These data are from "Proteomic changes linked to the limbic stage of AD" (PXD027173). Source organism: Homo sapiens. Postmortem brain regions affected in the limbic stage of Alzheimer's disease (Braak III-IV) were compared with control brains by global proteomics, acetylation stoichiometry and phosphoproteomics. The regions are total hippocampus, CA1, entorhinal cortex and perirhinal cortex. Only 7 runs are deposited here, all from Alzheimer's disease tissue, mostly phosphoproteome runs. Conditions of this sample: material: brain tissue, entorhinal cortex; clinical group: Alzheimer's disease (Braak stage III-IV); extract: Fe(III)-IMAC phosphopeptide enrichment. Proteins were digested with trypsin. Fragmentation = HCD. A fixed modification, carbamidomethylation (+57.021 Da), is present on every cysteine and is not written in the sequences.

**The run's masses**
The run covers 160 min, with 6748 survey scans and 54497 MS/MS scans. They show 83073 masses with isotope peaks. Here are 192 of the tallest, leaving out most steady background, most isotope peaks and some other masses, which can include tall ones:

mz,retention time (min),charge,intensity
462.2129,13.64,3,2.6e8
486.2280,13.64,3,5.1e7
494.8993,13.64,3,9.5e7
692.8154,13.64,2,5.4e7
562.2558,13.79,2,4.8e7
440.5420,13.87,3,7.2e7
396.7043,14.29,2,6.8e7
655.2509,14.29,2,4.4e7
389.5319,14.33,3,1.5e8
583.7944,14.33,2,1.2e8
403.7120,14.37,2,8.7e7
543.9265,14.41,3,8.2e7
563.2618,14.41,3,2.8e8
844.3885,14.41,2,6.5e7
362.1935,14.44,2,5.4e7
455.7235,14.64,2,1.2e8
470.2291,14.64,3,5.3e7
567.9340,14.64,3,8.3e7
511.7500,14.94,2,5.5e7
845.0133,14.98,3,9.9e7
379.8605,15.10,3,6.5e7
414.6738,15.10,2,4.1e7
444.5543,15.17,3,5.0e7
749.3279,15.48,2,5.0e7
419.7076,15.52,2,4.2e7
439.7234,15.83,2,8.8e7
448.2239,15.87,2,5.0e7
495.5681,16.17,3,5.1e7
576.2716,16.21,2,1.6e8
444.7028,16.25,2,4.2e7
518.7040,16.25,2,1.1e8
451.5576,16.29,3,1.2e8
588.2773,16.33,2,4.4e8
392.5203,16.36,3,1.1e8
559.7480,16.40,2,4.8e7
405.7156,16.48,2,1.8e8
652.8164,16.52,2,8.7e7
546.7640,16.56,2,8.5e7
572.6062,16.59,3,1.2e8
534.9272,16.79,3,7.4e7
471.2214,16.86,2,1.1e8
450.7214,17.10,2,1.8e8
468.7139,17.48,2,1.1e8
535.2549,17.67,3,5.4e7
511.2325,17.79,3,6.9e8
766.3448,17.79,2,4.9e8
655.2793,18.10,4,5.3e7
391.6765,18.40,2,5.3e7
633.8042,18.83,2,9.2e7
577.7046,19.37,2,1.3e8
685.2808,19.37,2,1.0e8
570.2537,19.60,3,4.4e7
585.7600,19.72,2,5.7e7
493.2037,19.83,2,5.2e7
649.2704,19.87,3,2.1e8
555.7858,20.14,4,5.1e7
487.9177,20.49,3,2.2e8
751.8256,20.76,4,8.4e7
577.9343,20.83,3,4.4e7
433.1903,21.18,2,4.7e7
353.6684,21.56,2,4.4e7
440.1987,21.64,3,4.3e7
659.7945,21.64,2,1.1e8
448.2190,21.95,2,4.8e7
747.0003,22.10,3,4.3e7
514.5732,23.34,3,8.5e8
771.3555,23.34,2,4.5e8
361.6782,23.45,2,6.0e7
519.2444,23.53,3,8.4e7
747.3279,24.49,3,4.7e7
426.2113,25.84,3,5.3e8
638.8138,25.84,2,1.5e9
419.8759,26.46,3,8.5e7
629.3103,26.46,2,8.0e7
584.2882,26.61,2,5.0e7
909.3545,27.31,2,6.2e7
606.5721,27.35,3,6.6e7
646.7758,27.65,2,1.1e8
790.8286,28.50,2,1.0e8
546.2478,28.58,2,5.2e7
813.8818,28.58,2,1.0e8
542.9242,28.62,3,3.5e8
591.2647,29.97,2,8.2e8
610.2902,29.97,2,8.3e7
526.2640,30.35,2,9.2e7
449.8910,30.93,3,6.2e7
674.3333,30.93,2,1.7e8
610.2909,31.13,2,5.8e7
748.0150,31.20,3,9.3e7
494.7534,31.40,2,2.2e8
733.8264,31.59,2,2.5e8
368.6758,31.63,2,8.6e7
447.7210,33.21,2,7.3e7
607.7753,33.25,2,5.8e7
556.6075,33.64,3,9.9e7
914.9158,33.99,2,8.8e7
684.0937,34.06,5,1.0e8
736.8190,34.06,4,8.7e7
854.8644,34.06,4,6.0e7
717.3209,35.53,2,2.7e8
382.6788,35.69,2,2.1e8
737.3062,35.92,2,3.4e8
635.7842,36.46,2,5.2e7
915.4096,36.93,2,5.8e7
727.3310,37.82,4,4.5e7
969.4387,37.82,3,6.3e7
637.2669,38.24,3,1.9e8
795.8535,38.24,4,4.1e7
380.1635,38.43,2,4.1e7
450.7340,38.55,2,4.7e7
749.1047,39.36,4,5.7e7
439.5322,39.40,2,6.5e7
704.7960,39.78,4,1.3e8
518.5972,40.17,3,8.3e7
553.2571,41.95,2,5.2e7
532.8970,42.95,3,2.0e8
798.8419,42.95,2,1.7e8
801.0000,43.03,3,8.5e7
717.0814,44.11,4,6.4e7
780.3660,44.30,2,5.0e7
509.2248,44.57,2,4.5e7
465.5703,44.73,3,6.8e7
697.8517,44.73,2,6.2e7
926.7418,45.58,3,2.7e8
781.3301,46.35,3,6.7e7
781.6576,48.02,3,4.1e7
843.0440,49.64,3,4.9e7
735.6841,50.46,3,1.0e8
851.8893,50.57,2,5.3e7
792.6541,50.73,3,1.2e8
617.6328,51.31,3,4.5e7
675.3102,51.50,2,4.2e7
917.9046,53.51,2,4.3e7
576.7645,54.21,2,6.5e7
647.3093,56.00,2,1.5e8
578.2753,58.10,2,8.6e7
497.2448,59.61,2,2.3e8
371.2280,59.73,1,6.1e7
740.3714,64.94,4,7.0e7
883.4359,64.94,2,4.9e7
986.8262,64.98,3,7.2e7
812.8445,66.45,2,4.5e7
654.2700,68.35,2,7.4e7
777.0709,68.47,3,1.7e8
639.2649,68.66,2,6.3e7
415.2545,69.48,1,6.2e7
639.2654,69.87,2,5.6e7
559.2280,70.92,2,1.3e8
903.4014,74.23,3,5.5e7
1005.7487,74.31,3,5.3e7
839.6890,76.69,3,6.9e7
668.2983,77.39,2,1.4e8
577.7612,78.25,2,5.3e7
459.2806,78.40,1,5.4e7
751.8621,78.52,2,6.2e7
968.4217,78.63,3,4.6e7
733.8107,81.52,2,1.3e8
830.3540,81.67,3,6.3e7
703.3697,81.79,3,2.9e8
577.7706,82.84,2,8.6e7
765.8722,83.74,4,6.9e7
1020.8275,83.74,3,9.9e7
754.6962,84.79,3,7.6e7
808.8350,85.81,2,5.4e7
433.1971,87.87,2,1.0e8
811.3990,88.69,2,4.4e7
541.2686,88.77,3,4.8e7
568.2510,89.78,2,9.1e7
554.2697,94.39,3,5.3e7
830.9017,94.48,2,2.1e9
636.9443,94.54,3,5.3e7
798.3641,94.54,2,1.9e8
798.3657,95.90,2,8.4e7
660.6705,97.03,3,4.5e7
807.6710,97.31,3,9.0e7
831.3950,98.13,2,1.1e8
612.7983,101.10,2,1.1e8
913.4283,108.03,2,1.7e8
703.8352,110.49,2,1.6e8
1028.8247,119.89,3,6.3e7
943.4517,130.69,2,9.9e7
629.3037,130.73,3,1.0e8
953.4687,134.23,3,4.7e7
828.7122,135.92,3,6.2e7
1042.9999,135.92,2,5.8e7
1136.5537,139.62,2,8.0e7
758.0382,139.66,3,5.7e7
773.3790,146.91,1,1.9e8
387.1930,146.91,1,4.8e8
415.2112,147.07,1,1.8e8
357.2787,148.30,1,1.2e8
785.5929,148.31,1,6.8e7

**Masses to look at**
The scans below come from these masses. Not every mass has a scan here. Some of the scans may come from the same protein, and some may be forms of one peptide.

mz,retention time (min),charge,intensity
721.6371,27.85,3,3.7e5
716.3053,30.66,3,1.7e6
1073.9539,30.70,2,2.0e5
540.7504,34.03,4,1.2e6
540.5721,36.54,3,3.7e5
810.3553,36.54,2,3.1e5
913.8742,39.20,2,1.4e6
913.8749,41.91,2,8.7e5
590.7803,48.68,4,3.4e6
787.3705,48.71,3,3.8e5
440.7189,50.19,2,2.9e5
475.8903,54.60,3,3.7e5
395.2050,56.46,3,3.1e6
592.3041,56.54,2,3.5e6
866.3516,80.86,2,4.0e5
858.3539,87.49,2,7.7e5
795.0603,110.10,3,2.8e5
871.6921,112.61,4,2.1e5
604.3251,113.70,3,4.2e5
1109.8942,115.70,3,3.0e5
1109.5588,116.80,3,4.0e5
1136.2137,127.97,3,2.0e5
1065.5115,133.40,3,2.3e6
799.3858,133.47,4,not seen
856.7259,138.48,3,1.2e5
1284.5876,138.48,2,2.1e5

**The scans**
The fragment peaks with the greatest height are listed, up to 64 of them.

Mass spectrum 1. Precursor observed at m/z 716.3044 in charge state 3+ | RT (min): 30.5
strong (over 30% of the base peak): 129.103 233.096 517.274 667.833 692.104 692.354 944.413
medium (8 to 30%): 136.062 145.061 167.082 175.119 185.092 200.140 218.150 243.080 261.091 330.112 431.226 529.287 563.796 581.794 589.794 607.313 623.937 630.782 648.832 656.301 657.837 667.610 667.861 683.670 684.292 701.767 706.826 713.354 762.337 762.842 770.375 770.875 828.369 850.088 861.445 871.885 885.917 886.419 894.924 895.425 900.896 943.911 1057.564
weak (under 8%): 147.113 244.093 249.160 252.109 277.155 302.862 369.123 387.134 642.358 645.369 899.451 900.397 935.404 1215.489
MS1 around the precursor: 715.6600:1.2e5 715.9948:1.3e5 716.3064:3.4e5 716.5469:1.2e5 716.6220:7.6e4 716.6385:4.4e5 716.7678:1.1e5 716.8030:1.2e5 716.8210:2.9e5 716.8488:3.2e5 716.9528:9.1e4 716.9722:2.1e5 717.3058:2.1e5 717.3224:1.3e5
Fragment assignments:
- y1, 175.12
- a2, 233.10
- b2-H2O, 243.08
- b2, 261.09
- b3-H2O, 330.11
- b4-H2O, 387.13
- y8 2+, 431.23
- y5, 517.27
- y10 2+, 529.29
- y11-H3PO4 2+, 563.80
- y12-H3PO4 2+, 607.31
- y6, 645.37
- y12 2+, 656.30
- y13-H3PO4 2+, 657.84
- y13 2+, 706.83
- y14-H2O 2+, 762.34
- y14-H2O 2+ 13C, 762.84
- y15 2+, 828.37
- y8, 861.45
- y16 2+, 871.89
- y18-H3PO4 2+, 894.92
- y18-H3PO4 2+ 13C, 895.43
- y17 2+, 900.40
- y17 2+ 13C, 900.90
- y18-NH3 2+, 935.40
- y18 2+, 943.91
- y18 2+ 13C, 944.41
- y10, 1057.56
Likeliest peptide: EMSGSNETSS[+79.9663]PVSEKPSASR, 95%

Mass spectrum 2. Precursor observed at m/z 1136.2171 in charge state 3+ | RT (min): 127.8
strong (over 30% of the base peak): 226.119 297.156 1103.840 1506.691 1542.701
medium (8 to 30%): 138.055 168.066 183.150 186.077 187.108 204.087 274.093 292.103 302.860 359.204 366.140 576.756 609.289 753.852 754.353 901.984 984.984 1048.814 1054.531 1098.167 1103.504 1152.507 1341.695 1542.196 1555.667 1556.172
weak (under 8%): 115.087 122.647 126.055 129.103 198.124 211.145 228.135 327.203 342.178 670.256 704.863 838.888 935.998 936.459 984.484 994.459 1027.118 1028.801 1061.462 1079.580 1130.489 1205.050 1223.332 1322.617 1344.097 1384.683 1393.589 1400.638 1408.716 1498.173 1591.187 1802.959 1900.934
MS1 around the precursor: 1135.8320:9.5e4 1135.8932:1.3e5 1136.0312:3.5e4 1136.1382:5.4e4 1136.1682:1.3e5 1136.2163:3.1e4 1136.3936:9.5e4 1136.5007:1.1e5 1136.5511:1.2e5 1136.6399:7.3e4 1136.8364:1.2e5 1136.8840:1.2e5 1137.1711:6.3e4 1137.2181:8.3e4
Fragment assignments:
- b2, 228.14
- b3, 342.18
- y3, 359.20
- y11 2+, 576.76
- y6, 670.26
- y15-H3PO4 2+, 704.86
- y15 2+, 753.85
- y15 2+ 13C, 754.35
- b19-H3PO4 2+, 901.98
- y20 2+, 984.48
- y20 2+ 13C, 984.98
- y11-H3PO4, 1054.53
- y11, 1152.51
- y13, 1322.62
- b14-H3PO4, 1341.70
- y29-NH3 2+, 1384.68
- y15-H3PO4, 1408.72
- y15, 1506.69
- b19-H3PO4, 1802.96
- b19, 1900.93
Likeliest peptide: LNNLS[+79.9663]PAPHLASGSPPPGLPSGLPSGLQSGS[+79.9663]PSR, 45%; alternatively LNNLS[+79.9663]PAPHLASGSPPPGLPSGLPSGLQS[+79.9663]GSPSR, 30%; alternatively LNNLSPAPHLASGS[+79.9663]PPPGLPSGLPSGLQSGS[+79.9663]PSR, 5%
Positional isomers that this scan does not fully resolve.

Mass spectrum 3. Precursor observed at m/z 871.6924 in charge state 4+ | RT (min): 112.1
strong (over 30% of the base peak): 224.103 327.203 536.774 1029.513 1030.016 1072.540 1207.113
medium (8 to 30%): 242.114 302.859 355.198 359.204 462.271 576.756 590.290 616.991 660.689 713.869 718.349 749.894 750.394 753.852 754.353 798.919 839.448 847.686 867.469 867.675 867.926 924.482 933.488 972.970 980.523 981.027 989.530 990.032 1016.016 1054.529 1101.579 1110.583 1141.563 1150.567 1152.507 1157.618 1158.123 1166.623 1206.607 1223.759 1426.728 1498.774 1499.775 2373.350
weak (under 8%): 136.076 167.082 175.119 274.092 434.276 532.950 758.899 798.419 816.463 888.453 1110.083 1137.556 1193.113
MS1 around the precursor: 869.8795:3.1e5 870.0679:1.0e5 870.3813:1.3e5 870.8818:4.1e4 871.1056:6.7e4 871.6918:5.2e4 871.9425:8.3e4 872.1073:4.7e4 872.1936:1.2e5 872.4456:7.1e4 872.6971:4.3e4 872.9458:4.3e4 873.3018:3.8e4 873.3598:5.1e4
Fragment assignments:
- y1, 175.12
- int. PSG-H2O, 224.10
- int. PSG, 242.11
- int. GLPS, 355.20
- y3, 359.20
- int. PPPGL, 462.27
- y11 2+, 536.77
- y6, 590.29
- y15 2+, 713.87
- y7, 718.35
- b15-H3PO4 2+, 749.89
- b15-H3PO4 2+ 13C, 750.39
- b16-H3PO4 2+, 798.42
- y17 2+, 798.92
- b8, 867.47
- y9, 888.45
- b19 2+, 972.97
- b20-H3PO4 2+, 980.52
- b20-H3PO4 2+ 13C, 981.03
- b20 2+, 1029.51
- b20 2+ 13C, 1030.02
- y11-H2O, 1054.53
- y11, 1072.54
- b10, 1101.58
- b23-NH3 2+, 1141.56
- b24-H3PO4 2+, 1157.62
- b24-H3PO4 2+ 13C, 1158.12
- b24 2+, 1206.61
- y15, 1426.73
- b15-H3PO4, 1498.77
- b15-H3PO4 13C, 1499.78
Likeliest peptide: RLN[+0.9840]NLSPAPHLASGS[+79.9663]PPPGLPSGLPSGLQSGSPSR, 45%; alternatively RLNN[+0.9840]LSPAPHLASGS[+79.9663]PPPGLPSGLPSGLQSGSPSR, 40%

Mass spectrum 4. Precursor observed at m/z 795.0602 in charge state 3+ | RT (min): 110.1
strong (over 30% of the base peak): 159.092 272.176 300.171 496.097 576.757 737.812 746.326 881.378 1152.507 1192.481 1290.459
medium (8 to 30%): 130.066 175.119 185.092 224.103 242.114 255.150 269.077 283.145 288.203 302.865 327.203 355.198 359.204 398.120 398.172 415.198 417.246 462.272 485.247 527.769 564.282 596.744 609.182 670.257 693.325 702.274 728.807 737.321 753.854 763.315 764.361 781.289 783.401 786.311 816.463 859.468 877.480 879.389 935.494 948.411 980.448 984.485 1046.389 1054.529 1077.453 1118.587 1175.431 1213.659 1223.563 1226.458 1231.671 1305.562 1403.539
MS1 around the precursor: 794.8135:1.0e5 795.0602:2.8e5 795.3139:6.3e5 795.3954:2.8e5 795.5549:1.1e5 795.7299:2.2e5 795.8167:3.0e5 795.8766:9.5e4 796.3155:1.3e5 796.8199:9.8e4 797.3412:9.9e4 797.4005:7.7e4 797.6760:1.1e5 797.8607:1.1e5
Fragment assignments:
- y1, 175.12
- int. GSP-H2O, 224.10
- int. GSP, 242.11
- int. GLPS, 355.20
- y3, 359.20
- int. PPPGL, 462.27
- y5-H3PO4, 485.25
- y11-H3PO4 2+, 527.77
- y11 2+, 576.76
- y6, 670.26
- y15 2+, 753.85
- y7-NH3, 781.29
- b10-H2O, 859.47
- b10, 877.48
- y20-H3PO4 2+, 935.49
- y20 2+, 984.49
- y11-H3PO4, 1054.53
- b13, 1118.59
- y11, 1152.51
- b14-H2O, 1213.66
- b14, 1231.67
Likeliest peptide: LASGSPPPGLPSGLPSGLQSGS[+79.9663]PSR, 80%; alternatively LASGSPPPGLPSGLPSGLQS[+79.9663]GSPSR, 10%
Positional isomers that this scan does not fully resolve.

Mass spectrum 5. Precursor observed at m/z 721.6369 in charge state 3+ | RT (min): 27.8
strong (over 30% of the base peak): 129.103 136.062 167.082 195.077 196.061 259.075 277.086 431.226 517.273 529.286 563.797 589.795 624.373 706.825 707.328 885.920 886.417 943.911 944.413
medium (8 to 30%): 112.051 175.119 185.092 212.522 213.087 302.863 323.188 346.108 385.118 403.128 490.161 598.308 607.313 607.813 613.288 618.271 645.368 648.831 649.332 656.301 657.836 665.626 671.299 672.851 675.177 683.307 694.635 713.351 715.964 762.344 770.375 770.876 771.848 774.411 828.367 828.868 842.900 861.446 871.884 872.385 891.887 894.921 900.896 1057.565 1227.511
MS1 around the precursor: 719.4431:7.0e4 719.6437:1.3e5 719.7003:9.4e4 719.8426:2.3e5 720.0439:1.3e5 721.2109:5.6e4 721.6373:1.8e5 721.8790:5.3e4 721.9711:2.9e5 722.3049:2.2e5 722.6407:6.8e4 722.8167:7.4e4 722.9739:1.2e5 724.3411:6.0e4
Against scan 1, the neutral mass is about 16.00 Da heavier. Recurring here: scan 1's y8 2+, y10, y10 2+, y12 2+, y13 2+, y15 2+, y16 2+ and y18 2+. Moved by the same mass: scan 1's b2 to 277.09.
Fragment assignments:
- int. PS-H2O, 167.08
- y1, 175.12
- int. PS, 185.09
- b2-CH4SO, 213.09
- b2-H2O, 259.08
- b2, 277.09
- y6 2+, 323.19
- b3-H2O, 346.11
- b4-H2O, 403.13
- y8 2+, 431.23
- b5-H2O, 490.16
- y5, 517.27
- y10 2+, 529.29
- y11-H3PO4 2+, 563.80
- y12-H3PO4 2+, 607.31
- y12-H3PO4 2+ 13C, 607.81
- y6, 645.37
- y12 2+, 656.30
- y13-H3PO4 2+, 657.84
- y13 2+, 706.83
- y13 2+ 13C, 707.33
- precursor-NH3 3+, 715.96
- y14-H2O 2+, 762.34
- y7, 774.41
- y15 2+, 828.37
- y15 2+ 13C, 828.87
- y8, 861.45
- y16 2+, 871.88
- y16 2+ 13C, 872.39
- y17-NH3 2+, 891.89
- y18-H3PO4 2+, 894.92
- y18 2+, 943.91
- y10, 1057.57
Likeliest peptide: EM[+15.9949]SGSNETSS[+79.9663]PVSEKPSASR, 95%

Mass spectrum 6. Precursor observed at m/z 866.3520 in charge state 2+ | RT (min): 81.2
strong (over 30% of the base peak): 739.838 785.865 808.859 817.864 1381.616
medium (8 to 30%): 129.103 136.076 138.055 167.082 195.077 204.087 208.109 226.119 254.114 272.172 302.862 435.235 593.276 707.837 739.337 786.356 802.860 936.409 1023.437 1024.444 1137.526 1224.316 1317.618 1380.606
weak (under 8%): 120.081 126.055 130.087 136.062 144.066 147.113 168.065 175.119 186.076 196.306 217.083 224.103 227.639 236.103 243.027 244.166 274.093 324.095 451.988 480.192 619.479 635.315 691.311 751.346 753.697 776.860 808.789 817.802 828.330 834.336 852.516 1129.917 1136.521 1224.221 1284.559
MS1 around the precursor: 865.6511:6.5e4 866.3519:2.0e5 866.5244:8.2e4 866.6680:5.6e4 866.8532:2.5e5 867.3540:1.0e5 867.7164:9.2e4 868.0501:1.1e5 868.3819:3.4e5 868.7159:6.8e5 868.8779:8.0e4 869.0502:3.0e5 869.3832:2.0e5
Fragment assignments:
- immonium Y, 136.08
- y1, 175.12
- b3-H3PO4, 254.11
- y2, 272.17
- a3, 324.10
- y3, 435.24
- y5, 635.32
- y13 2+, 739.34
- y8, 936.41
- y9, 1023.44
- y10, 1136.52
- y12, 1380.61
Likeliest peptide: S[+79.9663]SPPM[+15.9949]LSADDAEYPR, 50%; alternatively SS[+79.9663]PPM[+15.9949]LSADDAEYPR, 40%
Positional isomers that this scan does not fully resolve.

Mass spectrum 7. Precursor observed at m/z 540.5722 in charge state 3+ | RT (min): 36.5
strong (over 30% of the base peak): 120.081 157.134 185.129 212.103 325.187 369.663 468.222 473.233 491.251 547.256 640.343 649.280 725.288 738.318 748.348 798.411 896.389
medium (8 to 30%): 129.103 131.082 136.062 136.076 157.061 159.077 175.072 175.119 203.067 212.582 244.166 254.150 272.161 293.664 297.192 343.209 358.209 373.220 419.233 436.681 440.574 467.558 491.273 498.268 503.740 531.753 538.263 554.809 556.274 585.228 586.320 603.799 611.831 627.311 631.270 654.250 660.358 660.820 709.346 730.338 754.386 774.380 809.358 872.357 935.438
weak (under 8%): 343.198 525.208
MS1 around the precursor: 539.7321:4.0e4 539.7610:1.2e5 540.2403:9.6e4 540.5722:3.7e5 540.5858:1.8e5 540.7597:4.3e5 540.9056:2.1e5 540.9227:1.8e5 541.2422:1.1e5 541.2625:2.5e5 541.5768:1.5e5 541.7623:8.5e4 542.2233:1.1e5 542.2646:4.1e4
Fragment assignments:
- immonium F, 120.08
- y1-H2O, 129.10
- y3 2+, 131.08
- int. PGG, 212.10
- y4, 358.21
- y8 2+, 436.68
- y5, 525.21
- y6-H3PO4, 556.27
- y7-H3PO4, 627.31
- b7-H2O, 631.27
- b7, 649.28
- y6, 654.25
- y7, 725.29
- b8-H2O, 730.34
- b8, 748.35
- y8-H3PO4, 774.38
- y8, 872.36
Likeliest peptide: KDSGSSSVFAES[+79.9663]PGGK, 90%

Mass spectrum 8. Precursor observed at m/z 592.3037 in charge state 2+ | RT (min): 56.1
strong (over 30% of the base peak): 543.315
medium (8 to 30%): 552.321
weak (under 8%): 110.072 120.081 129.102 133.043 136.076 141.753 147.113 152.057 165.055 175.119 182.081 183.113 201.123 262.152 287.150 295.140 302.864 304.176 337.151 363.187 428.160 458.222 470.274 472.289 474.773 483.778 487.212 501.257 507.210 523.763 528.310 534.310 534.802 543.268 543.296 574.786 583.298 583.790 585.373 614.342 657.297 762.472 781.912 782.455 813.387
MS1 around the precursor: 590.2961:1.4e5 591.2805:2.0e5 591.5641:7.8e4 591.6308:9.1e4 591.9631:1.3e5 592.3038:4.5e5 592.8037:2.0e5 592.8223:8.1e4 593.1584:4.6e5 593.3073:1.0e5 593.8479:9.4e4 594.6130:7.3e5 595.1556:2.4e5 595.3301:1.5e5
Fragment assignments:
- immonium F, 120.08
- y1, 175.12
- int. LS-H2O, 183.11
- int. LS, 201.12
- y2, 262.15
- b2-NH3, 287.15
- b2, 304.18
- y4, 472.29
- b4-H3PO4, 501.26
- precursor-H3PO4 2+, 543.32
- precursor-H2O 2+, 583.30
- precursor-NH3 2+, 583.79
- y5, 585.37
- b5-H3PO4, 614.34
- y7-H3PO4, 782.46
Likeliest peptide: FRQS[+79.9663]LPLSR, 99%

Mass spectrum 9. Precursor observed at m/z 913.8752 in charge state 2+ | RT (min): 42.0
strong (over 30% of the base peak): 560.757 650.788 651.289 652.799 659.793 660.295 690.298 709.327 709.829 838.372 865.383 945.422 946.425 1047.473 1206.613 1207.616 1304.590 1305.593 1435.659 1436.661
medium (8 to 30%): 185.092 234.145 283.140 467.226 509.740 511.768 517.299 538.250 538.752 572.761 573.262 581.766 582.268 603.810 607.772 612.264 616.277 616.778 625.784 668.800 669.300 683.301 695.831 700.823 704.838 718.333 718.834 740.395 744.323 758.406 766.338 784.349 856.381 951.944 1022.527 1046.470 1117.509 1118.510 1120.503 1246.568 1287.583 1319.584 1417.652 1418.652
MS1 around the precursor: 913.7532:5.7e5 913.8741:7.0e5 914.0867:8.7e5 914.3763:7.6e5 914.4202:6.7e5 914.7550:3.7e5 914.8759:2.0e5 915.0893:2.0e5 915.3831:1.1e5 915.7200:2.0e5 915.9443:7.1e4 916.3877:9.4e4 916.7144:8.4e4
Fragment assignments:
- b7-H3PO4, 612.26
- b8-H3PO4, 683.30
- y7, 690.30
- y8-NH3, 744.32
- b9-H3PO4, 784.35
- y10, 945.42
- y10 13C, 946.43
- y11, 1046.47
- y12, 1117.51
Likeliest peptide: IEGS[+79.9663]N[+0.9840]GAATPSAPCGSGGR, 60%

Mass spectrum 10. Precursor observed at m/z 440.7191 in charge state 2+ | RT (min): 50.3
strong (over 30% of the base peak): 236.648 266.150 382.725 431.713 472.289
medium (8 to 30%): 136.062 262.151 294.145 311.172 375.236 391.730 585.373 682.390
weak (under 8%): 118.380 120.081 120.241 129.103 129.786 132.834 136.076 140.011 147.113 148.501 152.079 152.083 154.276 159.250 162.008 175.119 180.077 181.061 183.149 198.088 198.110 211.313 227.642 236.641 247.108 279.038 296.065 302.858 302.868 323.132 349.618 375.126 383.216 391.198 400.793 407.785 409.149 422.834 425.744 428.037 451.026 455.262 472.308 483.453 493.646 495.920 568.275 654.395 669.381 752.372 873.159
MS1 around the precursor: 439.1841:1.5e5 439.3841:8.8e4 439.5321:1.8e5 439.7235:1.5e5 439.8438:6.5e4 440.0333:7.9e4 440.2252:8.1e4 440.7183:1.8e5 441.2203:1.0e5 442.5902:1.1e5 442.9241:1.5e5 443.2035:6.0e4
Relative to scan 8, the neutral mass is about 303.17 Da lighter. Recurring here: scan 8's y1, y2, y4 and y5.
Fragment assignments:
- y1, 175.12
- b2-H3PO4, 198.09
- y4-H2O 2+, 227.64
- y4 2+, 236.65
- y2, 262.15
- b2-NH3, 279.04
- b2, 296.07
- b3-H3PO4, 311.17
- y3, 375.24
- precursor-H3PO4 2+, 391.73
- b3, 409.15
- precursor-H2O 2+, 431.71
- y4-NH3, 455.26
- y4, 472.29
- y5, 585.37
- y6-H3PO4, 654.40
- y6, 752.37
Likeliest peptide: QS[+79.9663]LPLSR, 99%

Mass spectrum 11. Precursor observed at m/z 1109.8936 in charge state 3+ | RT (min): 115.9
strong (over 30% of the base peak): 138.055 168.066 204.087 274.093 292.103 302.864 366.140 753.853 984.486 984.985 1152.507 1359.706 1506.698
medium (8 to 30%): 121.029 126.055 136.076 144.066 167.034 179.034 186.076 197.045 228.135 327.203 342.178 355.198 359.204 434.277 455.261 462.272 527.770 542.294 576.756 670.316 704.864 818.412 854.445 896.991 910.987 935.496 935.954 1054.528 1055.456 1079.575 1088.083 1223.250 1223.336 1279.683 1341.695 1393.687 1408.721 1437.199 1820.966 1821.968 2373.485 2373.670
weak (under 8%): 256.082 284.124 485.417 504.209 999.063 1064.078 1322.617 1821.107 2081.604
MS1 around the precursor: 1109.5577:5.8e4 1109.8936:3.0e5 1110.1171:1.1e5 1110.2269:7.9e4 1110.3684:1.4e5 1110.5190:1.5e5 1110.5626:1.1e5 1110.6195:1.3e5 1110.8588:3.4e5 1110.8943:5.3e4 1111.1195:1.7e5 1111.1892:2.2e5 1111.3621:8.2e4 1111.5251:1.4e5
Fragment assignments:
- b2, 228.14
- b3, 342.18
- int. GLPS, 355.20
- y3, 359.20
- b4, 455.26
- int. PPPGL, 462.27
- y11-H3PO4 2+, 527.77
- b5, 542.29
- y11 2+, 576.76
- y15-H3PO4 2+, 704.86
- y15 2+, 753.85
- b18 2+, 854.45
- b19 2+, 910.99
- y20-H3PO4 2+, 935.50
- y19 2+, 935.95
- y20 2+, 984.49
- y20 2+ 13C, 984.99
- y11-H3PO4, 1054.53
- y10, 1055.46
- b23-NH3 2+, 1079.58
- b23 2+, 1088.08
- y11, 1152.51
- y13, 1322.62
- b14-H2O, 1341.70
- b14, 1359.71
- y15-H3PO4, 1408.72
- y15, 1506.70
- b19, 1820.97
- b19 13C, 1821.97
Likeliest peptide: LNNLSPAPHLASGSPPPGLPSGLPSGLQS[+79.9663]GSPSR picked at isotope +1, 50%; alternatively LNNLSPAPHLASGSPPPGLPSGLPSGLQSGS[+79.9663]PSR picked at isotope +1, 35%
Positional isomers that this scan does not fully resolve.

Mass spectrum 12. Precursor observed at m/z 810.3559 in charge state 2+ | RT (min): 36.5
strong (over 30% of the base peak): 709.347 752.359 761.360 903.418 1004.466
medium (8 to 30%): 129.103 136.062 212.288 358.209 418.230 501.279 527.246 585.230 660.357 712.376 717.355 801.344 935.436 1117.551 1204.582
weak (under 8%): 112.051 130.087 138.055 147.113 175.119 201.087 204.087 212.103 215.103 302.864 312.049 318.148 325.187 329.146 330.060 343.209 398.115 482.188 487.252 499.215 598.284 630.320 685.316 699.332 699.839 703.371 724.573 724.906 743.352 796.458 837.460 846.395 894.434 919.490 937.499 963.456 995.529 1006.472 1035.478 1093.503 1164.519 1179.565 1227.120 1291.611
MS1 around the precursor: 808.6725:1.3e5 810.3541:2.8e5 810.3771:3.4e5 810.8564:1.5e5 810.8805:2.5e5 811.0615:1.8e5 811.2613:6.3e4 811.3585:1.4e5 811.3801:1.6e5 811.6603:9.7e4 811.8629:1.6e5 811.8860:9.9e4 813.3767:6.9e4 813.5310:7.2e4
Fragment assignments:
- y1-H2O, 129.10
- y1-NH3, 130.09
- y1, 147.11
- y4, 358.21
- precursor-H3PO4 2+, 761.36
- precursor-H2O 2+, 801.34
- b12-H3PO4, 1164.52
Likeliest peptide: KDSGSSS[+79.9663]VFAESPGGK, 20%; alternatively KDSGSSSVFAES[+79.9663]PGGK, 20%; alternatively KDSGSS[+79.9663]SVFAESPGGK, 10%; alternatively KDSGS[+79.9663]SSVFAESPGGK, 10%
Positional isomers that this scan does not fully resolve.

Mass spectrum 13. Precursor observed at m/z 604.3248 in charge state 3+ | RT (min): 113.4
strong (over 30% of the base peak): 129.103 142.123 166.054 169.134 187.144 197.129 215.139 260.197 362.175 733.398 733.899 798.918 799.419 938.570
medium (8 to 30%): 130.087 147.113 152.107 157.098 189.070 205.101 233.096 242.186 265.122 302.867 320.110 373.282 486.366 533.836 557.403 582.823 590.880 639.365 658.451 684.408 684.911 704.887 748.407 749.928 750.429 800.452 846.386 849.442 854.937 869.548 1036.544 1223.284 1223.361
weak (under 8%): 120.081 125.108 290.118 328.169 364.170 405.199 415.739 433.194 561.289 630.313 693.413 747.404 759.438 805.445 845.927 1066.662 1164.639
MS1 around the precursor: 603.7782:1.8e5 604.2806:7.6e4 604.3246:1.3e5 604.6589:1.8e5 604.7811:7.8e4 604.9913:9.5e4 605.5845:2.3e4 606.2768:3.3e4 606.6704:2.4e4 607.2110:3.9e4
Fragment assignments:
- y1-H2O, 129.10
- y1-NH3, 130.09
- y1, 147.11
- y3 2+, 187.14
- int. MG, 189.07
- b2-H2O, 197.13
- int. TM-CO, 205.10
- b2, 215.14
- int. TM, 233.10
- y2-H2O, 242.19
- y2, 260.20
- int. TMG, 290.12
- int. MGM, 320.11
- b3-H2O, 328.17
- y3, 373.28
- int. MGML, 433.19
- y4, 486.37
- y10-H3PO4 2+, 533.84
- y5, 557.40
- y10 2+, 582.82
- y11 2+, 639.37
- y6, 658.45
- y13-H3PO4 2+, 684.41
- y13-H3PO4 2+ 13C, 684.91
- y12 2+, 704.89
- y13 2+, 733.40
- y13 2+ 13C, 733.90
- y14-H3PO4 2+, 749.93
- y14-H3PO4 2+ 13C, 750.43
- y14 2+, 798.92
- y14 2+ 13C, 799.42
- y15-H3PO4 2+, 800.45
- y15 2+, 849.44
- y8, 869.55
- y9-H3PO4, 938.57
- y9, 1036.54
- y10-H3PO4, 1066.66
- y10, 1164.64
Likeliest peptide: LTMGMLKS[+79.9663]PNTAILIK, 99%

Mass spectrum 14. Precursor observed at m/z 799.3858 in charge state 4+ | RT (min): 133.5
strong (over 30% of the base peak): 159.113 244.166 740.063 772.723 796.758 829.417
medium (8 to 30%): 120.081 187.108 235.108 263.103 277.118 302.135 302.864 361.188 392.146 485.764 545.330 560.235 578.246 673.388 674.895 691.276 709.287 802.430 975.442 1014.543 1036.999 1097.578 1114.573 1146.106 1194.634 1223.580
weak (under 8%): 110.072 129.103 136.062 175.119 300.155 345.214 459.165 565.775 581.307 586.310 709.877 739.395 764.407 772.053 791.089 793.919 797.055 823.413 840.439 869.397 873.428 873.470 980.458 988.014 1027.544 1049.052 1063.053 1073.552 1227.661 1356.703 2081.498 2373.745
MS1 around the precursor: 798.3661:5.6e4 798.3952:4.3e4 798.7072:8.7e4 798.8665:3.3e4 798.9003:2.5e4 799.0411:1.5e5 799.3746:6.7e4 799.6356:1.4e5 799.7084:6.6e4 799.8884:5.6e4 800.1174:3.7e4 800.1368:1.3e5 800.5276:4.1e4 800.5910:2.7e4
Fragment assignments:
- immonium H, 110.07
- immonium F, 120.08
- y1-H2O, 129.10
- a2, 159.11
- b2, 187.11
- int. DF-CO, 235.11
- y2, 244.17
- int. DF, 263.10
- int. FE, 277.12
- b3, 302.14
- y3, 345.21
- int. DFE, 392.15
- int. PPPS[+79.9663], 459.17
- y10 2+, 485.76
- y5, 545.33
- b5-H2O, 560.24
- b5, 578.25
- y7, 673.39
- b6-H2O, 691.28
- b6, 709.29
- y8, 802.43
- y24 3+, 829.42
- y9, 873.47
- y20 2+, 1014.54
- y11, 1027.54
- y21-H3PO4 2+, 1049.05
- y22-H3PO4 2+, 1097.58
- y12, 1114.57
- y23-H3PO4 2+, 1146.11
- y24-H3PO4 2+, 1194.63
- y13, 1227.66
- y14, 1356.70
Likeliest peptide: SVDFEMPPPS[+79.9663]PPLNLHELSGPAEGASLTPK, 99%

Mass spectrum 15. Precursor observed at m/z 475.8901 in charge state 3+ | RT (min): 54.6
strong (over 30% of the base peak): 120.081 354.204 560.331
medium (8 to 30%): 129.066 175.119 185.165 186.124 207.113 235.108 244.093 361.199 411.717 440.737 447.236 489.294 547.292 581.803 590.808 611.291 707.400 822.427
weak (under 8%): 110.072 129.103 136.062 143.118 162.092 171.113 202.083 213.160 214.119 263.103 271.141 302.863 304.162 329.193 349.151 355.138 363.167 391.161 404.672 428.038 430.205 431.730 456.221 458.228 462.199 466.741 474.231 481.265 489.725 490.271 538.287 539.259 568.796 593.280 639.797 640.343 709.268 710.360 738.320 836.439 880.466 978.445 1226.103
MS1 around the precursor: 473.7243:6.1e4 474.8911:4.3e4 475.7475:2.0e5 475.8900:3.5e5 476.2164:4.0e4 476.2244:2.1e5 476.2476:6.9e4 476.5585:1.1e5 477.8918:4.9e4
Fragment assignments:
- immonium H, 110.07
- immonium F, 120.08
- y1, 175.12
- a2, 207.11
- b2, 235.11
- int. NVG, 271.14
- y2, 304.16
- b3, 349.15
- y5 2+, 355.14
- y6 2+, 404.67
- b4-H2O, 430.21
- y8-H3PO4 2+, 440.74
- y4-H3PO4, 474.23
- y8 2+, 489.73
- y9-H3PO4 2+, 490.27
- y9 2+, 539.26
- y10-H3PO4 2+, 547.29
- y11-H3PO4 2+, 590.81
- y5-H3PO4, 611.29
- y11 2+, 639.80
- y5, 709.27
- y6-H3PO4, 710.36
- b8-H2O, 836.44
- y8-H3PO4, 880.47
- y8, 978.45
Likeliest peptide: FSNVGLVHTS[+79.9663]ER, 65%; alternatively FSNVGLVHT[+79.9663]SER, 30%
Positional isomers that this scan does not fully resolve.

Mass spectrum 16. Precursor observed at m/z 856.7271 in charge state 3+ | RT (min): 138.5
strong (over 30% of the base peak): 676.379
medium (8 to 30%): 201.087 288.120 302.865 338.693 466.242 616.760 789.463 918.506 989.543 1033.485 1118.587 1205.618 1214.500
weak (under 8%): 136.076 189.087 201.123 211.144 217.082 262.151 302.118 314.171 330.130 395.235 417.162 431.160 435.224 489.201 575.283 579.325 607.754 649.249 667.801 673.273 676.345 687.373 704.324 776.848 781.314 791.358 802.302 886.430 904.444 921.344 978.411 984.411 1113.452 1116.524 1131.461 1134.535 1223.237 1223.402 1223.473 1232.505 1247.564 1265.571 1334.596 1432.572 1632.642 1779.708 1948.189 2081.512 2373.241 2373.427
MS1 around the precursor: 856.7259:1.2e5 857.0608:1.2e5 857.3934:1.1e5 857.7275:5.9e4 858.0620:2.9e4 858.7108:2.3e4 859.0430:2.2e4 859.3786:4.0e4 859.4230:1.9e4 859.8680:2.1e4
Fragment assignments:
- immonium Y, 136.08
- int. ES-CO, 189.09
- int. AE, 201.09
- b2, 201.12
- int. LP, 211.14
- int. ES, 217.08
- y2, 262.15
- int. AES, 288.12
- int. AEL, 314.17
- int. EAE, 330.13
- y6 2+, 338.69
- y7 2+, 395.24
- int. SEAE, 417.16
- b4, 435.22
- y4, 466.24
- b6-H3PO4, 575.28
- y5, 579.33
- y6, 676.38
- b7-H3PO4, 704.32
- y7, 789.46
- b8-H3PO4, 791.36
- b7, 802.30
- b9-H3PO4, 904.44
- y8, 918.51
- b9-H2O, 984.41
- y9, 989.54
- b10-H3PO4, 1033.49
- b10-H2O, 1113.45
- y10, 1118.59
- b10, 1131.46
- b11-H3PO4, 1134.54
- y11, 1205.62
- b11-H2O, 1214.50
- b11, 1232.51
- b12-H3PO4, 1265.57
- b13-H2O, 1432.57
- b15-H2O, 1632.64
- b16, 1779.71
Likeliest peptide: LSYAS[+79.9663]AESLETMSEAELPLGFSR, 98%

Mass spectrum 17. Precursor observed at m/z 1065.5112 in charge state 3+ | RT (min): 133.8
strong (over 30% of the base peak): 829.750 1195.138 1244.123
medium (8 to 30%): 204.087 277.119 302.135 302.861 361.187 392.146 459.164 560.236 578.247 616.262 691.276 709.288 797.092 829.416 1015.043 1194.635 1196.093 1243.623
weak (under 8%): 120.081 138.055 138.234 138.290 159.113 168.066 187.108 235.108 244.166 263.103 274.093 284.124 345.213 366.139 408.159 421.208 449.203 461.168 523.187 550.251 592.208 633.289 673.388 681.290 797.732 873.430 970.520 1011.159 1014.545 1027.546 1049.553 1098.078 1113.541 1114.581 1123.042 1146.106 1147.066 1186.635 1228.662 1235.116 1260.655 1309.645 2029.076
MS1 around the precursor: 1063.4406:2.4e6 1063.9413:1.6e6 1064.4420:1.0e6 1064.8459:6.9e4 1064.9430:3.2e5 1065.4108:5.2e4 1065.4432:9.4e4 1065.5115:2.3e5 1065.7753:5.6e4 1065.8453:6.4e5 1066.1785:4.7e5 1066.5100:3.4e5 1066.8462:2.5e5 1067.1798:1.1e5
Same neutral mass as scan 14, at another charge and at about the same time. Recurring here: scan 14's b5, b6, y2, y3, y7, y11, y12 and y20 2+.
Fragment assignments:
- immonium F, 120.08
- a2, 159.11
- b2, 187.11
- y2, 244.17
- b3-H2O, 284.12
- b3, 302.14
- y3, 345.21
- int. DFE, 392.15
- int. FEM, 408.16
- a4, 421.21
- b4, 449.20
- int. PPPS[+79.9663], 459.16
- int. DFEM, 523.19
- a5, 550.25
- b5-H2O, 560.24
- b5, 578.25
- y7, 673.39
- a6, 681.29
- b6-H2O, 691.28
- b6, 709.29
- y10, 970.52
- y20 2+, 1014.55
- y11, 1027.55
- y12, 1114.58
- y23-H3PO4 2+, 1146.11
- y24-H3PO4 2+, 1194.64
- y24-NH3 2+, 1235.12
- y24 2+, 1243.62
Likeliest peptide: SVDFEMPPPS[+79.9663]PPLNLHELSGPAEGASLTPK, 90%

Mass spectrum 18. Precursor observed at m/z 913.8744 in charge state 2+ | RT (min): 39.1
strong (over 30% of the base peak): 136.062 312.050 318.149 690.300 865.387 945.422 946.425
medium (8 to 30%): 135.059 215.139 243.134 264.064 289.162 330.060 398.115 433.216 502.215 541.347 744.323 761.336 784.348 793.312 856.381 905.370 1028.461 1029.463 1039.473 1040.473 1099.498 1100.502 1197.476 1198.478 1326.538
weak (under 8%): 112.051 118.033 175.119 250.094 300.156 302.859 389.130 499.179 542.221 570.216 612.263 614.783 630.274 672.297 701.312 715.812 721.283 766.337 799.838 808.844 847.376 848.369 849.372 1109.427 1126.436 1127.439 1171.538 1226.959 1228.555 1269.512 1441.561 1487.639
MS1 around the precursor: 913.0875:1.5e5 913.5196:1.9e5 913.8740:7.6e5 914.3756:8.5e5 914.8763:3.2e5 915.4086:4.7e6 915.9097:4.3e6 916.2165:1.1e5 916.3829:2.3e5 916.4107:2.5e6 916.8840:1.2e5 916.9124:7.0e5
Fragment assignments:
- y1, 175.12
- a2, 215.14
- b2, 243.13
- y3, 289.16
- b3, 300.16
- int. EGSN[+0.9840], 389.13
- y5, 433.22
- b5, 502.22
- b7-H2O, 612.26
- b7, 630.27
- y7, 690.30
- b8, 701.31
- y8, 761.34
- b9-H3PO4, 784.35
- y9, 848.37
- y10, 945.42
- y11-H3PO4, 1028.46
- b12-H3PO4, 1039.47
- y12-H3PO4, 1099.50
- y11, 1126.44
- y11 13C, 1127.44
- y12, 1197.48
Likeliest peptide: IEGSN[+0.9840]GAAT[+79.9663]PSAPCGSGGR, 90%

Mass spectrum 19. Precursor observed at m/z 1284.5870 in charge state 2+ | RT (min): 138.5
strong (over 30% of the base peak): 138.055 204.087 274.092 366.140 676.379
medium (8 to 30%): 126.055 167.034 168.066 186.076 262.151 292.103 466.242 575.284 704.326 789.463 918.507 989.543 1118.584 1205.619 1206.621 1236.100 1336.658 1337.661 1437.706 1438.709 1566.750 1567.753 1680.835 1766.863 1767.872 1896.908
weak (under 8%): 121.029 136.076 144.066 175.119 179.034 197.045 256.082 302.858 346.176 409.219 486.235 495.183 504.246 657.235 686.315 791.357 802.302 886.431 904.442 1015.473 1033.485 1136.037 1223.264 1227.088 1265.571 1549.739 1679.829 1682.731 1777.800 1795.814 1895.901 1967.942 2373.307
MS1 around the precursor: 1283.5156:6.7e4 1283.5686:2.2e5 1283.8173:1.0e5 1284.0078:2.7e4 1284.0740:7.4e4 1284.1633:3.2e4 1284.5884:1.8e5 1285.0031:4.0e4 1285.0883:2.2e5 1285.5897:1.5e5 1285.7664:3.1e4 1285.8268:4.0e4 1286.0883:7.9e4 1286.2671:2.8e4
Same neutral mass as scan 16, in a different charge state and at about the same time. Shared peaks include that scan's y2, y4, y6, y7, y8, y9, y10 and y11.
Fragment assignments:
- immonium Y, 136.08
- y1, 175.12
- y2, 262.15
- b3-H2O, 346.18
- y3, 409.22
- y4, 466.24
- b5-H3PO4, 504.25
- b6-H3PO4, 575.28
- y6, 676.38
- b7-H3PO4, 704.33
- y7, 789.46
- b8-H3PO4, 791.36
- b7, 802.30
- b9-H3PO4, 904.44
- y8, 918.51
- y9, 989.54
- b10-H3PO4, 1033.49
- y10, 1118.58
- y11, 1205.62
- y11 13C, 1206.62
- b12-H3PO4, 1265.57
- y12, 1336.66
- y12 13C, 1337.66
- y13, 1437.71
- y13 13C, 1438.71
- y14, 1566.75
- y15, 1679.83
- y16, 1766.86
- y16 13C, 1767.87
- y17, 1895.90
Likeliest peptide: LSYAS[+79.9663]AESLETMSEAELPLGFSR, 80%; alternatively LS[+79.9663]YASAESLETMSEAELPLGFSR, 15%
Positional isomers that this scan does not fully resolve.

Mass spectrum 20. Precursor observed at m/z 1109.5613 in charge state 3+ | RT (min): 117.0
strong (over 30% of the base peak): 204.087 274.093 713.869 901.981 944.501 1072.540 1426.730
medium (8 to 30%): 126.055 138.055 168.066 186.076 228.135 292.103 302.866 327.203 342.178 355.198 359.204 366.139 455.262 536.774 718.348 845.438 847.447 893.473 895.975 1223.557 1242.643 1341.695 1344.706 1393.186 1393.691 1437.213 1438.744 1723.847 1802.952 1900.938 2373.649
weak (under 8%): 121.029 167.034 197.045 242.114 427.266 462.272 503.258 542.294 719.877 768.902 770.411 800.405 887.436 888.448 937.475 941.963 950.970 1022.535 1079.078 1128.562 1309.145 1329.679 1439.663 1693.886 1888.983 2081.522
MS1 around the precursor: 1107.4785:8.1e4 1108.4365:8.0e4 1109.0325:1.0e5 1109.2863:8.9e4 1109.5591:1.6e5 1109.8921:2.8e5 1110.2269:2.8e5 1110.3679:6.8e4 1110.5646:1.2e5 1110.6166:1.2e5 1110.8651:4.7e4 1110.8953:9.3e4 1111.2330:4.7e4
Fragment assignments:
- b2, 228.14
- int. GSP, 242.11
- b3, 342.18
- int. GLPS, 355.20
- y3, 359.20
- a4, 427.27
- b4, 455.26
- int. PPPGL, 462.27
- y5, 503.26
- y11 2+, 536.77
- b5, 542.29
- y15 2+, 713.87
- y7, 718.35
- b15-H3PO4 2+, 719.88
- y16 2+, 770.41
- b18-H3PO4 2+, 845.44
- y18 2+, 847.45
- y9, 888.45
- y19 2+, 895.98
- b19-H3PO4 2+, 901.98
- b19-H2O 2+, 941.96
- b9, 944.50
- b19 2+, 950.97
- b22-H3PO4 2+, 1022.54
- y11, 1072.54
- b23-H3PO4 2+, 1079.08
- y13, 1242.64
- y27 2+, 1309.15
- y14, 1329.68
- b14-H3PO4, 1341.70
- y29 2+, 1393.19
- y29 2+ 13C, 1393.69
- y15, 1426.73
- b15-H3PO4, 1438.74
- b14, 1439.66
- y18, 1693.89
- b19-H3PO4, 1802.95
- b19, 1900.94
Likeliest peptide: LNNLSPAPHLAS[+79.9663]GSPPPGLPSGLPSGLQSGSPSR, 50%; alternatively LNNLSPAPHLASGS[+79.9663]PPPGLPSGLPSGLQSGSPSR, 45%
Positional isomers that this scan does not fully resolve.

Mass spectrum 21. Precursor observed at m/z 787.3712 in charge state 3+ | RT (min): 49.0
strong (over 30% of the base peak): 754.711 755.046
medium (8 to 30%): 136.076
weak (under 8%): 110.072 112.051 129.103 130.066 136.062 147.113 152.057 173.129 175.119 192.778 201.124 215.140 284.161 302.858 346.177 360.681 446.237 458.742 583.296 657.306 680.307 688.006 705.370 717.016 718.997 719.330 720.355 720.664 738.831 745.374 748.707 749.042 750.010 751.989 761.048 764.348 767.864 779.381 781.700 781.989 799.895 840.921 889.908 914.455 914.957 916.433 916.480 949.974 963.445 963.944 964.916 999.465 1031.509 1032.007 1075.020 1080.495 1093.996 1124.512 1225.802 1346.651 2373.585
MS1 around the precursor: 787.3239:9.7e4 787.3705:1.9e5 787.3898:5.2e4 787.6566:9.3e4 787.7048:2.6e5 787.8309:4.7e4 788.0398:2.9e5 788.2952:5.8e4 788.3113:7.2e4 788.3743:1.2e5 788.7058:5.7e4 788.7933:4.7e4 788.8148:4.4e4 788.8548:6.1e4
Fragment assignments:
- immonium H, 110.07
- immonium Y, 136.08
- a2, 173.13
- y1, 175.12
- b2, 201.12
- b3-H2O, 346.18
- y6 2+, 360.68
- y4, 446.24
- y8 2+, 458.74
- y5, 583.30
- b7, 705.37
- y6, 720.36
- y20 3+, 720.66
- precursor-H3PO4 3+, 754.71
- y15-H3PO4 2+, 779.38
- precursor-NH3 3+, 781.70
- y18-H3PO4 2+, 914.46
- y18-H3PO4 2+ 13C, 914.96
- y8, 916.48
- y19-H3PO4 2+, 949.97
- y18 2+, 963.45
- y20-H3PO4 2+, 1031.51
- y20-H3PO4 2+ 13C, 1032.01
- y21-H3PO4 2+, 1075.02
- y20 2+, 1080.50
- b14-H3PO4, 1346.65
Likeliest peptide: LSYAGGRPPSYAGS[+79.9663]PVHHAAER, 75%; alternatively LSYAGGRPPS[+79.9663]YAGSPVHHAAER, 15%
Positional isomers that this scan does not fully resolve.

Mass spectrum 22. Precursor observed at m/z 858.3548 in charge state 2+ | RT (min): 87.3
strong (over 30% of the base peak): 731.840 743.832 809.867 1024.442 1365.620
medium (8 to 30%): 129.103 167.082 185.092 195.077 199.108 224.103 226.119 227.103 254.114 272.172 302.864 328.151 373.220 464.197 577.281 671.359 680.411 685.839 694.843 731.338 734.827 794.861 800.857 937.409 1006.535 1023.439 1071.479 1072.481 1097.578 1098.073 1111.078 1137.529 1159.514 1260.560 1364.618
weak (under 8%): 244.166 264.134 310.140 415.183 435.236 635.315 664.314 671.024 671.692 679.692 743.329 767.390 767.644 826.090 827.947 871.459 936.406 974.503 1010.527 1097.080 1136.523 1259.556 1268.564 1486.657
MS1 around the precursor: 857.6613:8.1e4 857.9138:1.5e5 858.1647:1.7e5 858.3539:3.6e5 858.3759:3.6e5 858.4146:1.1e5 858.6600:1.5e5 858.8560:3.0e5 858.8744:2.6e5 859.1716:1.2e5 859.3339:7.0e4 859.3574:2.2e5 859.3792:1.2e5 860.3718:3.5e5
Fragment assignments:
- b3-H3PO4, 254.11
- y2, 272.17
- y3, 435.24
- y5, 635.32
- y13 2+, 731.34
- y8, 936.41
- y9, 1023.44
- y10, 1136.52
- y12, 1364.62
Likeliest peptide: S[+79.9663]SPPMLSADDAEYPR, 50%; alternatively SS[+79.9663]PPMLSADDAEYPR, 40%
Positional isomers that this scan does not fully resolve.

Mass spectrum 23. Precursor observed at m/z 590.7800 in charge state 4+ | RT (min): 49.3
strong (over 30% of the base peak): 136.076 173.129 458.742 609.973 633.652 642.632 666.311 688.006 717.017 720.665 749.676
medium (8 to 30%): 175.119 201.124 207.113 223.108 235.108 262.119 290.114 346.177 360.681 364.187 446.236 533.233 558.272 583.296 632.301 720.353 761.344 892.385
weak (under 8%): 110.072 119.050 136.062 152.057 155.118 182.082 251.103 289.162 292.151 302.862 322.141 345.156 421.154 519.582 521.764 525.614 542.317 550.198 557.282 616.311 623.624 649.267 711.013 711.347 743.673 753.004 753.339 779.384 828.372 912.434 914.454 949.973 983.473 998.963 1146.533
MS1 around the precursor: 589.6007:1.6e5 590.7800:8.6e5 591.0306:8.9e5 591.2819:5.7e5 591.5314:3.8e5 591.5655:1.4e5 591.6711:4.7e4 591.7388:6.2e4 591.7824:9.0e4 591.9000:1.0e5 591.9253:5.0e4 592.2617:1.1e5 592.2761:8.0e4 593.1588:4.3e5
Fragment assignments:
- immonium H, 110.07
- immonium Y, 136.08
- a2, 173.13
- y1, 175.12
- b2, 201.12
- int. YA-CO, 207.11
- int. SY-CO, 223.11
- int. YA, 235.11
- int. SY, 251.10
- y5 2+, 292.15
- int. SYA, 322.14
- b3-H2O, 346.18
- y6 2+, 360.68
- b3, 364.19
- y4, 446.24
- y8 2+, 458.74
- y10-H3PO4 2+, 521.76
- y9-H2O 2+, 533.23
- y11-H3PO4 2+, 557.28
- y5, 583.30
- y17 3+, 623.62
- y18 3+, 642.63
- y19 3+, 666.31
- y6, 720.35
- y20 3+, 720.67
- y21 3+, 749.68
- y15-H3PO4 2+, 779.38
- y15 2+, 828.37
- y18-H3PO4 2+, 914.45
- y19-H3PO4 2+, 949.97
- y19 2+, 998.96
Likeliest peptide: LSYAGGRPPSYAGS[+79.9663]PVHHAAER, 99%

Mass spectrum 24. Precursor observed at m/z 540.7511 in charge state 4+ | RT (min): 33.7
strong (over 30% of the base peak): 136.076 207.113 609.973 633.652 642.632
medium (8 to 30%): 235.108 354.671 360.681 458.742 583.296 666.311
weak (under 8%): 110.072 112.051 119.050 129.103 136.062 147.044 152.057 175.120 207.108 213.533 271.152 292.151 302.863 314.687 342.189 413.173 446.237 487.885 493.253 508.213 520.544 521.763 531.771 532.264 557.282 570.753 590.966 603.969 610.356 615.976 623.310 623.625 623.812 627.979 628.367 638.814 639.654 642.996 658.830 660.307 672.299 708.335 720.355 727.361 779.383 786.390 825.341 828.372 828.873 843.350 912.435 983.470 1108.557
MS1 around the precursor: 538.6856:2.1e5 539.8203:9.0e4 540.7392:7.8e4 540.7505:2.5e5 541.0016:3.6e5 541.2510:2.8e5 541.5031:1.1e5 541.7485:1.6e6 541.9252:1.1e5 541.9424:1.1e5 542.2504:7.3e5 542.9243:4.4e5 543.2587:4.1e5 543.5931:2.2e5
Compared with scan 23, the neutral mass is about 200.12 Da lighter. The peaks in common include that scan's y5 2+, y6, y6 2+, y8 2+, y15 2+, y17 3+, y18 3+ and y19 3+.
Fragment assignments:
- immonium H, 110.07
- immonium Y, 136.08
- y1, 175.12
- a2, 207.11
- b2, 235.11
- int. GGR, 271.15
- y5 2+, 292.15
- int. AGGR, 342.19
- y6 2+, 360.68
- y4, 446.24
- y8 2+, 458.74
- y13 3+, 487.89
- y9-H3PO4 2+, 493.25
- y10-H3PO4 2+, 521.76
- y11-H3PO4 2+, 557.28
- y10 2+, 570.75
- y5, 583.30
- y17 3+, 623.63
- y12-H3PO4 2+, 638.81
- y18 3+, 642.63
- y19 3+, 666.31
- y6, 720.36
- y15-H3PO4 2+, 779.38
- b8, 786.39
- y15 2+, 828.37
- y15 2+ 13C, 828.87
Likeliest peptide: YAGGRPPSYAGS[+79.9663]PVHHAAER, 99%

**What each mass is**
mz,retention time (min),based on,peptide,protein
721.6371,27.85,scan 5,EM[+15.9949]SGSNETSS[+79.9663]PVSEKPSASR,SRCIN1
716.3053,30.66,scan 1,EMSGSNETSS[+79.9663]PVSEKPSASR,SRCIN1
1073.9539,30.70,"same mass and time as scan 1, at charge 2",EMSGSNETSS[+79.9663]PVSEKPSASR,SRCIN1
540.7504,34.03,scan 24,YAGGRPPSYAGS[+79.9663]PVHHAAER,SRCIN1
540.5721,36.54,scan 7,KDSGSSSVFAES[+79.9663]PGGK,SRCIN1
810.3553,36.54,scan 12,KDSGSSS[+79.9663]VFAESPGGK (only a guess),"SRCIN1, if the peptide is right"
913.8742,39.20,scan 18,IEGSN[+0.9840]GAAT[+79.9663]PSAPCGSGGR,SRCIN1
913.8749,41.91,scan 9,IEGS[+79.9663]N[+0.9840]GAATPSAPCGSGGR (uncertain),"SRCIN1, if the peptide is right"
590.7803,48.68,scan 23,LSYAGGRPPSYAGS[+79.9663]PVHHAAER,SRCIN1
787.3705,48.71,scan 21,LSYAGGRPPSYAGS[+79.9663]PVHHAAER (site uncertain),SRCIN1
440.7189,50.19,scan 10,QS[+79.9663]LPLSR,SRCIN1
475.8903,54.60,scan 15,FSNVGLVHTS[+79.9663]ER (site uncertain),SRCIN1
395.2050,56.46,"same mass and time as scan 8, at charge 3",FRQS[+79.9663]LPLSR,SRCIN1
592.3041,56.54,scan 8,FRQS[+79.9663]LPLSR,SRCIN1
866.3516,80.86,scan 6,S[+79.9663]SPPM[+15.9949]LSADDAEYPR (site uncertain),SRCIN1
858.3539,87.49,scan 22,S[+79.9663]SPPMLSADDAEYPR (site uncertain),SRCIN1
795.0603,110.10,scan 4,LASGSPPPGLPSGLPSGLQSGS[+79.9663]PSR (site uncertain),SRCIN1
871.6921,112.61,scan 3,RLN[+0.9840]NLSPAPHLASGS[+79.9663]PPPGLPSGLPSGLQSGSPSR (uncertain),SRCIN1
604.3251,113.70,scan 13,LTMGMLKS[+79.9663]PNTAILIK,SRCIN1
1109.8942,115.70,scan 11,LNNLSPAPHLASGSPPPGLPSGLPSGLQS[+79.9663]GSPSR picked at isotope +1 (site uncertain),SRCIN1
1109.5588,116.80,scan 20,LNNLSPAPHLAS[+79.9663]GSPPPGLPSGLPSGLQSGSPSR (site uncertain),SRCIN1
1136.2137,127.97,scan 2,LNNLS[+79.9663]PAPHLASGSPPPGLPSGLPSGLQSGS[+79.9663]PSR (only a guess),"SRCIN1, if the peptide is right"
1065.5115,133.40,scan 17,SVDFEMPPPS[+79.9663]PPLNLHELSGPAEGASLTPK,SRCIN1
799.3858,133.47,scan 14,SVDFEMPPPS[+79.9663]PPLNLHELSGPAEGASLTPK,SRCIN1
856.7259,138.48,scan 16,LSYAS[+79.9663]AESLETMSEAELPLGFSR,SRCIN1
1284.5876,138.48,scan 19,LSYAS[+79.9663]AESLETMSEAELPLGFSR (site uncertain),SRCIN1

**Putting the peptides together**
- Scans 1, 3, 4, 5, 6, 7, 8, 10, 11, 13, 14, 15, 16, 17, 18, 19, 20, 21, 22, 23 and 24: 15 peptides of SRC kinase signaling inhibitor 1 (SRCIN1, Q9C0H9). These scans cover residues 12-26, 44-55, 136-158, 162-170, 218-233, 293-327, 330-351, 511-526, 601-619, 857-886 and 1146-1165 of its 1183 residues. Scans 2, 9 and 12 may belong here too.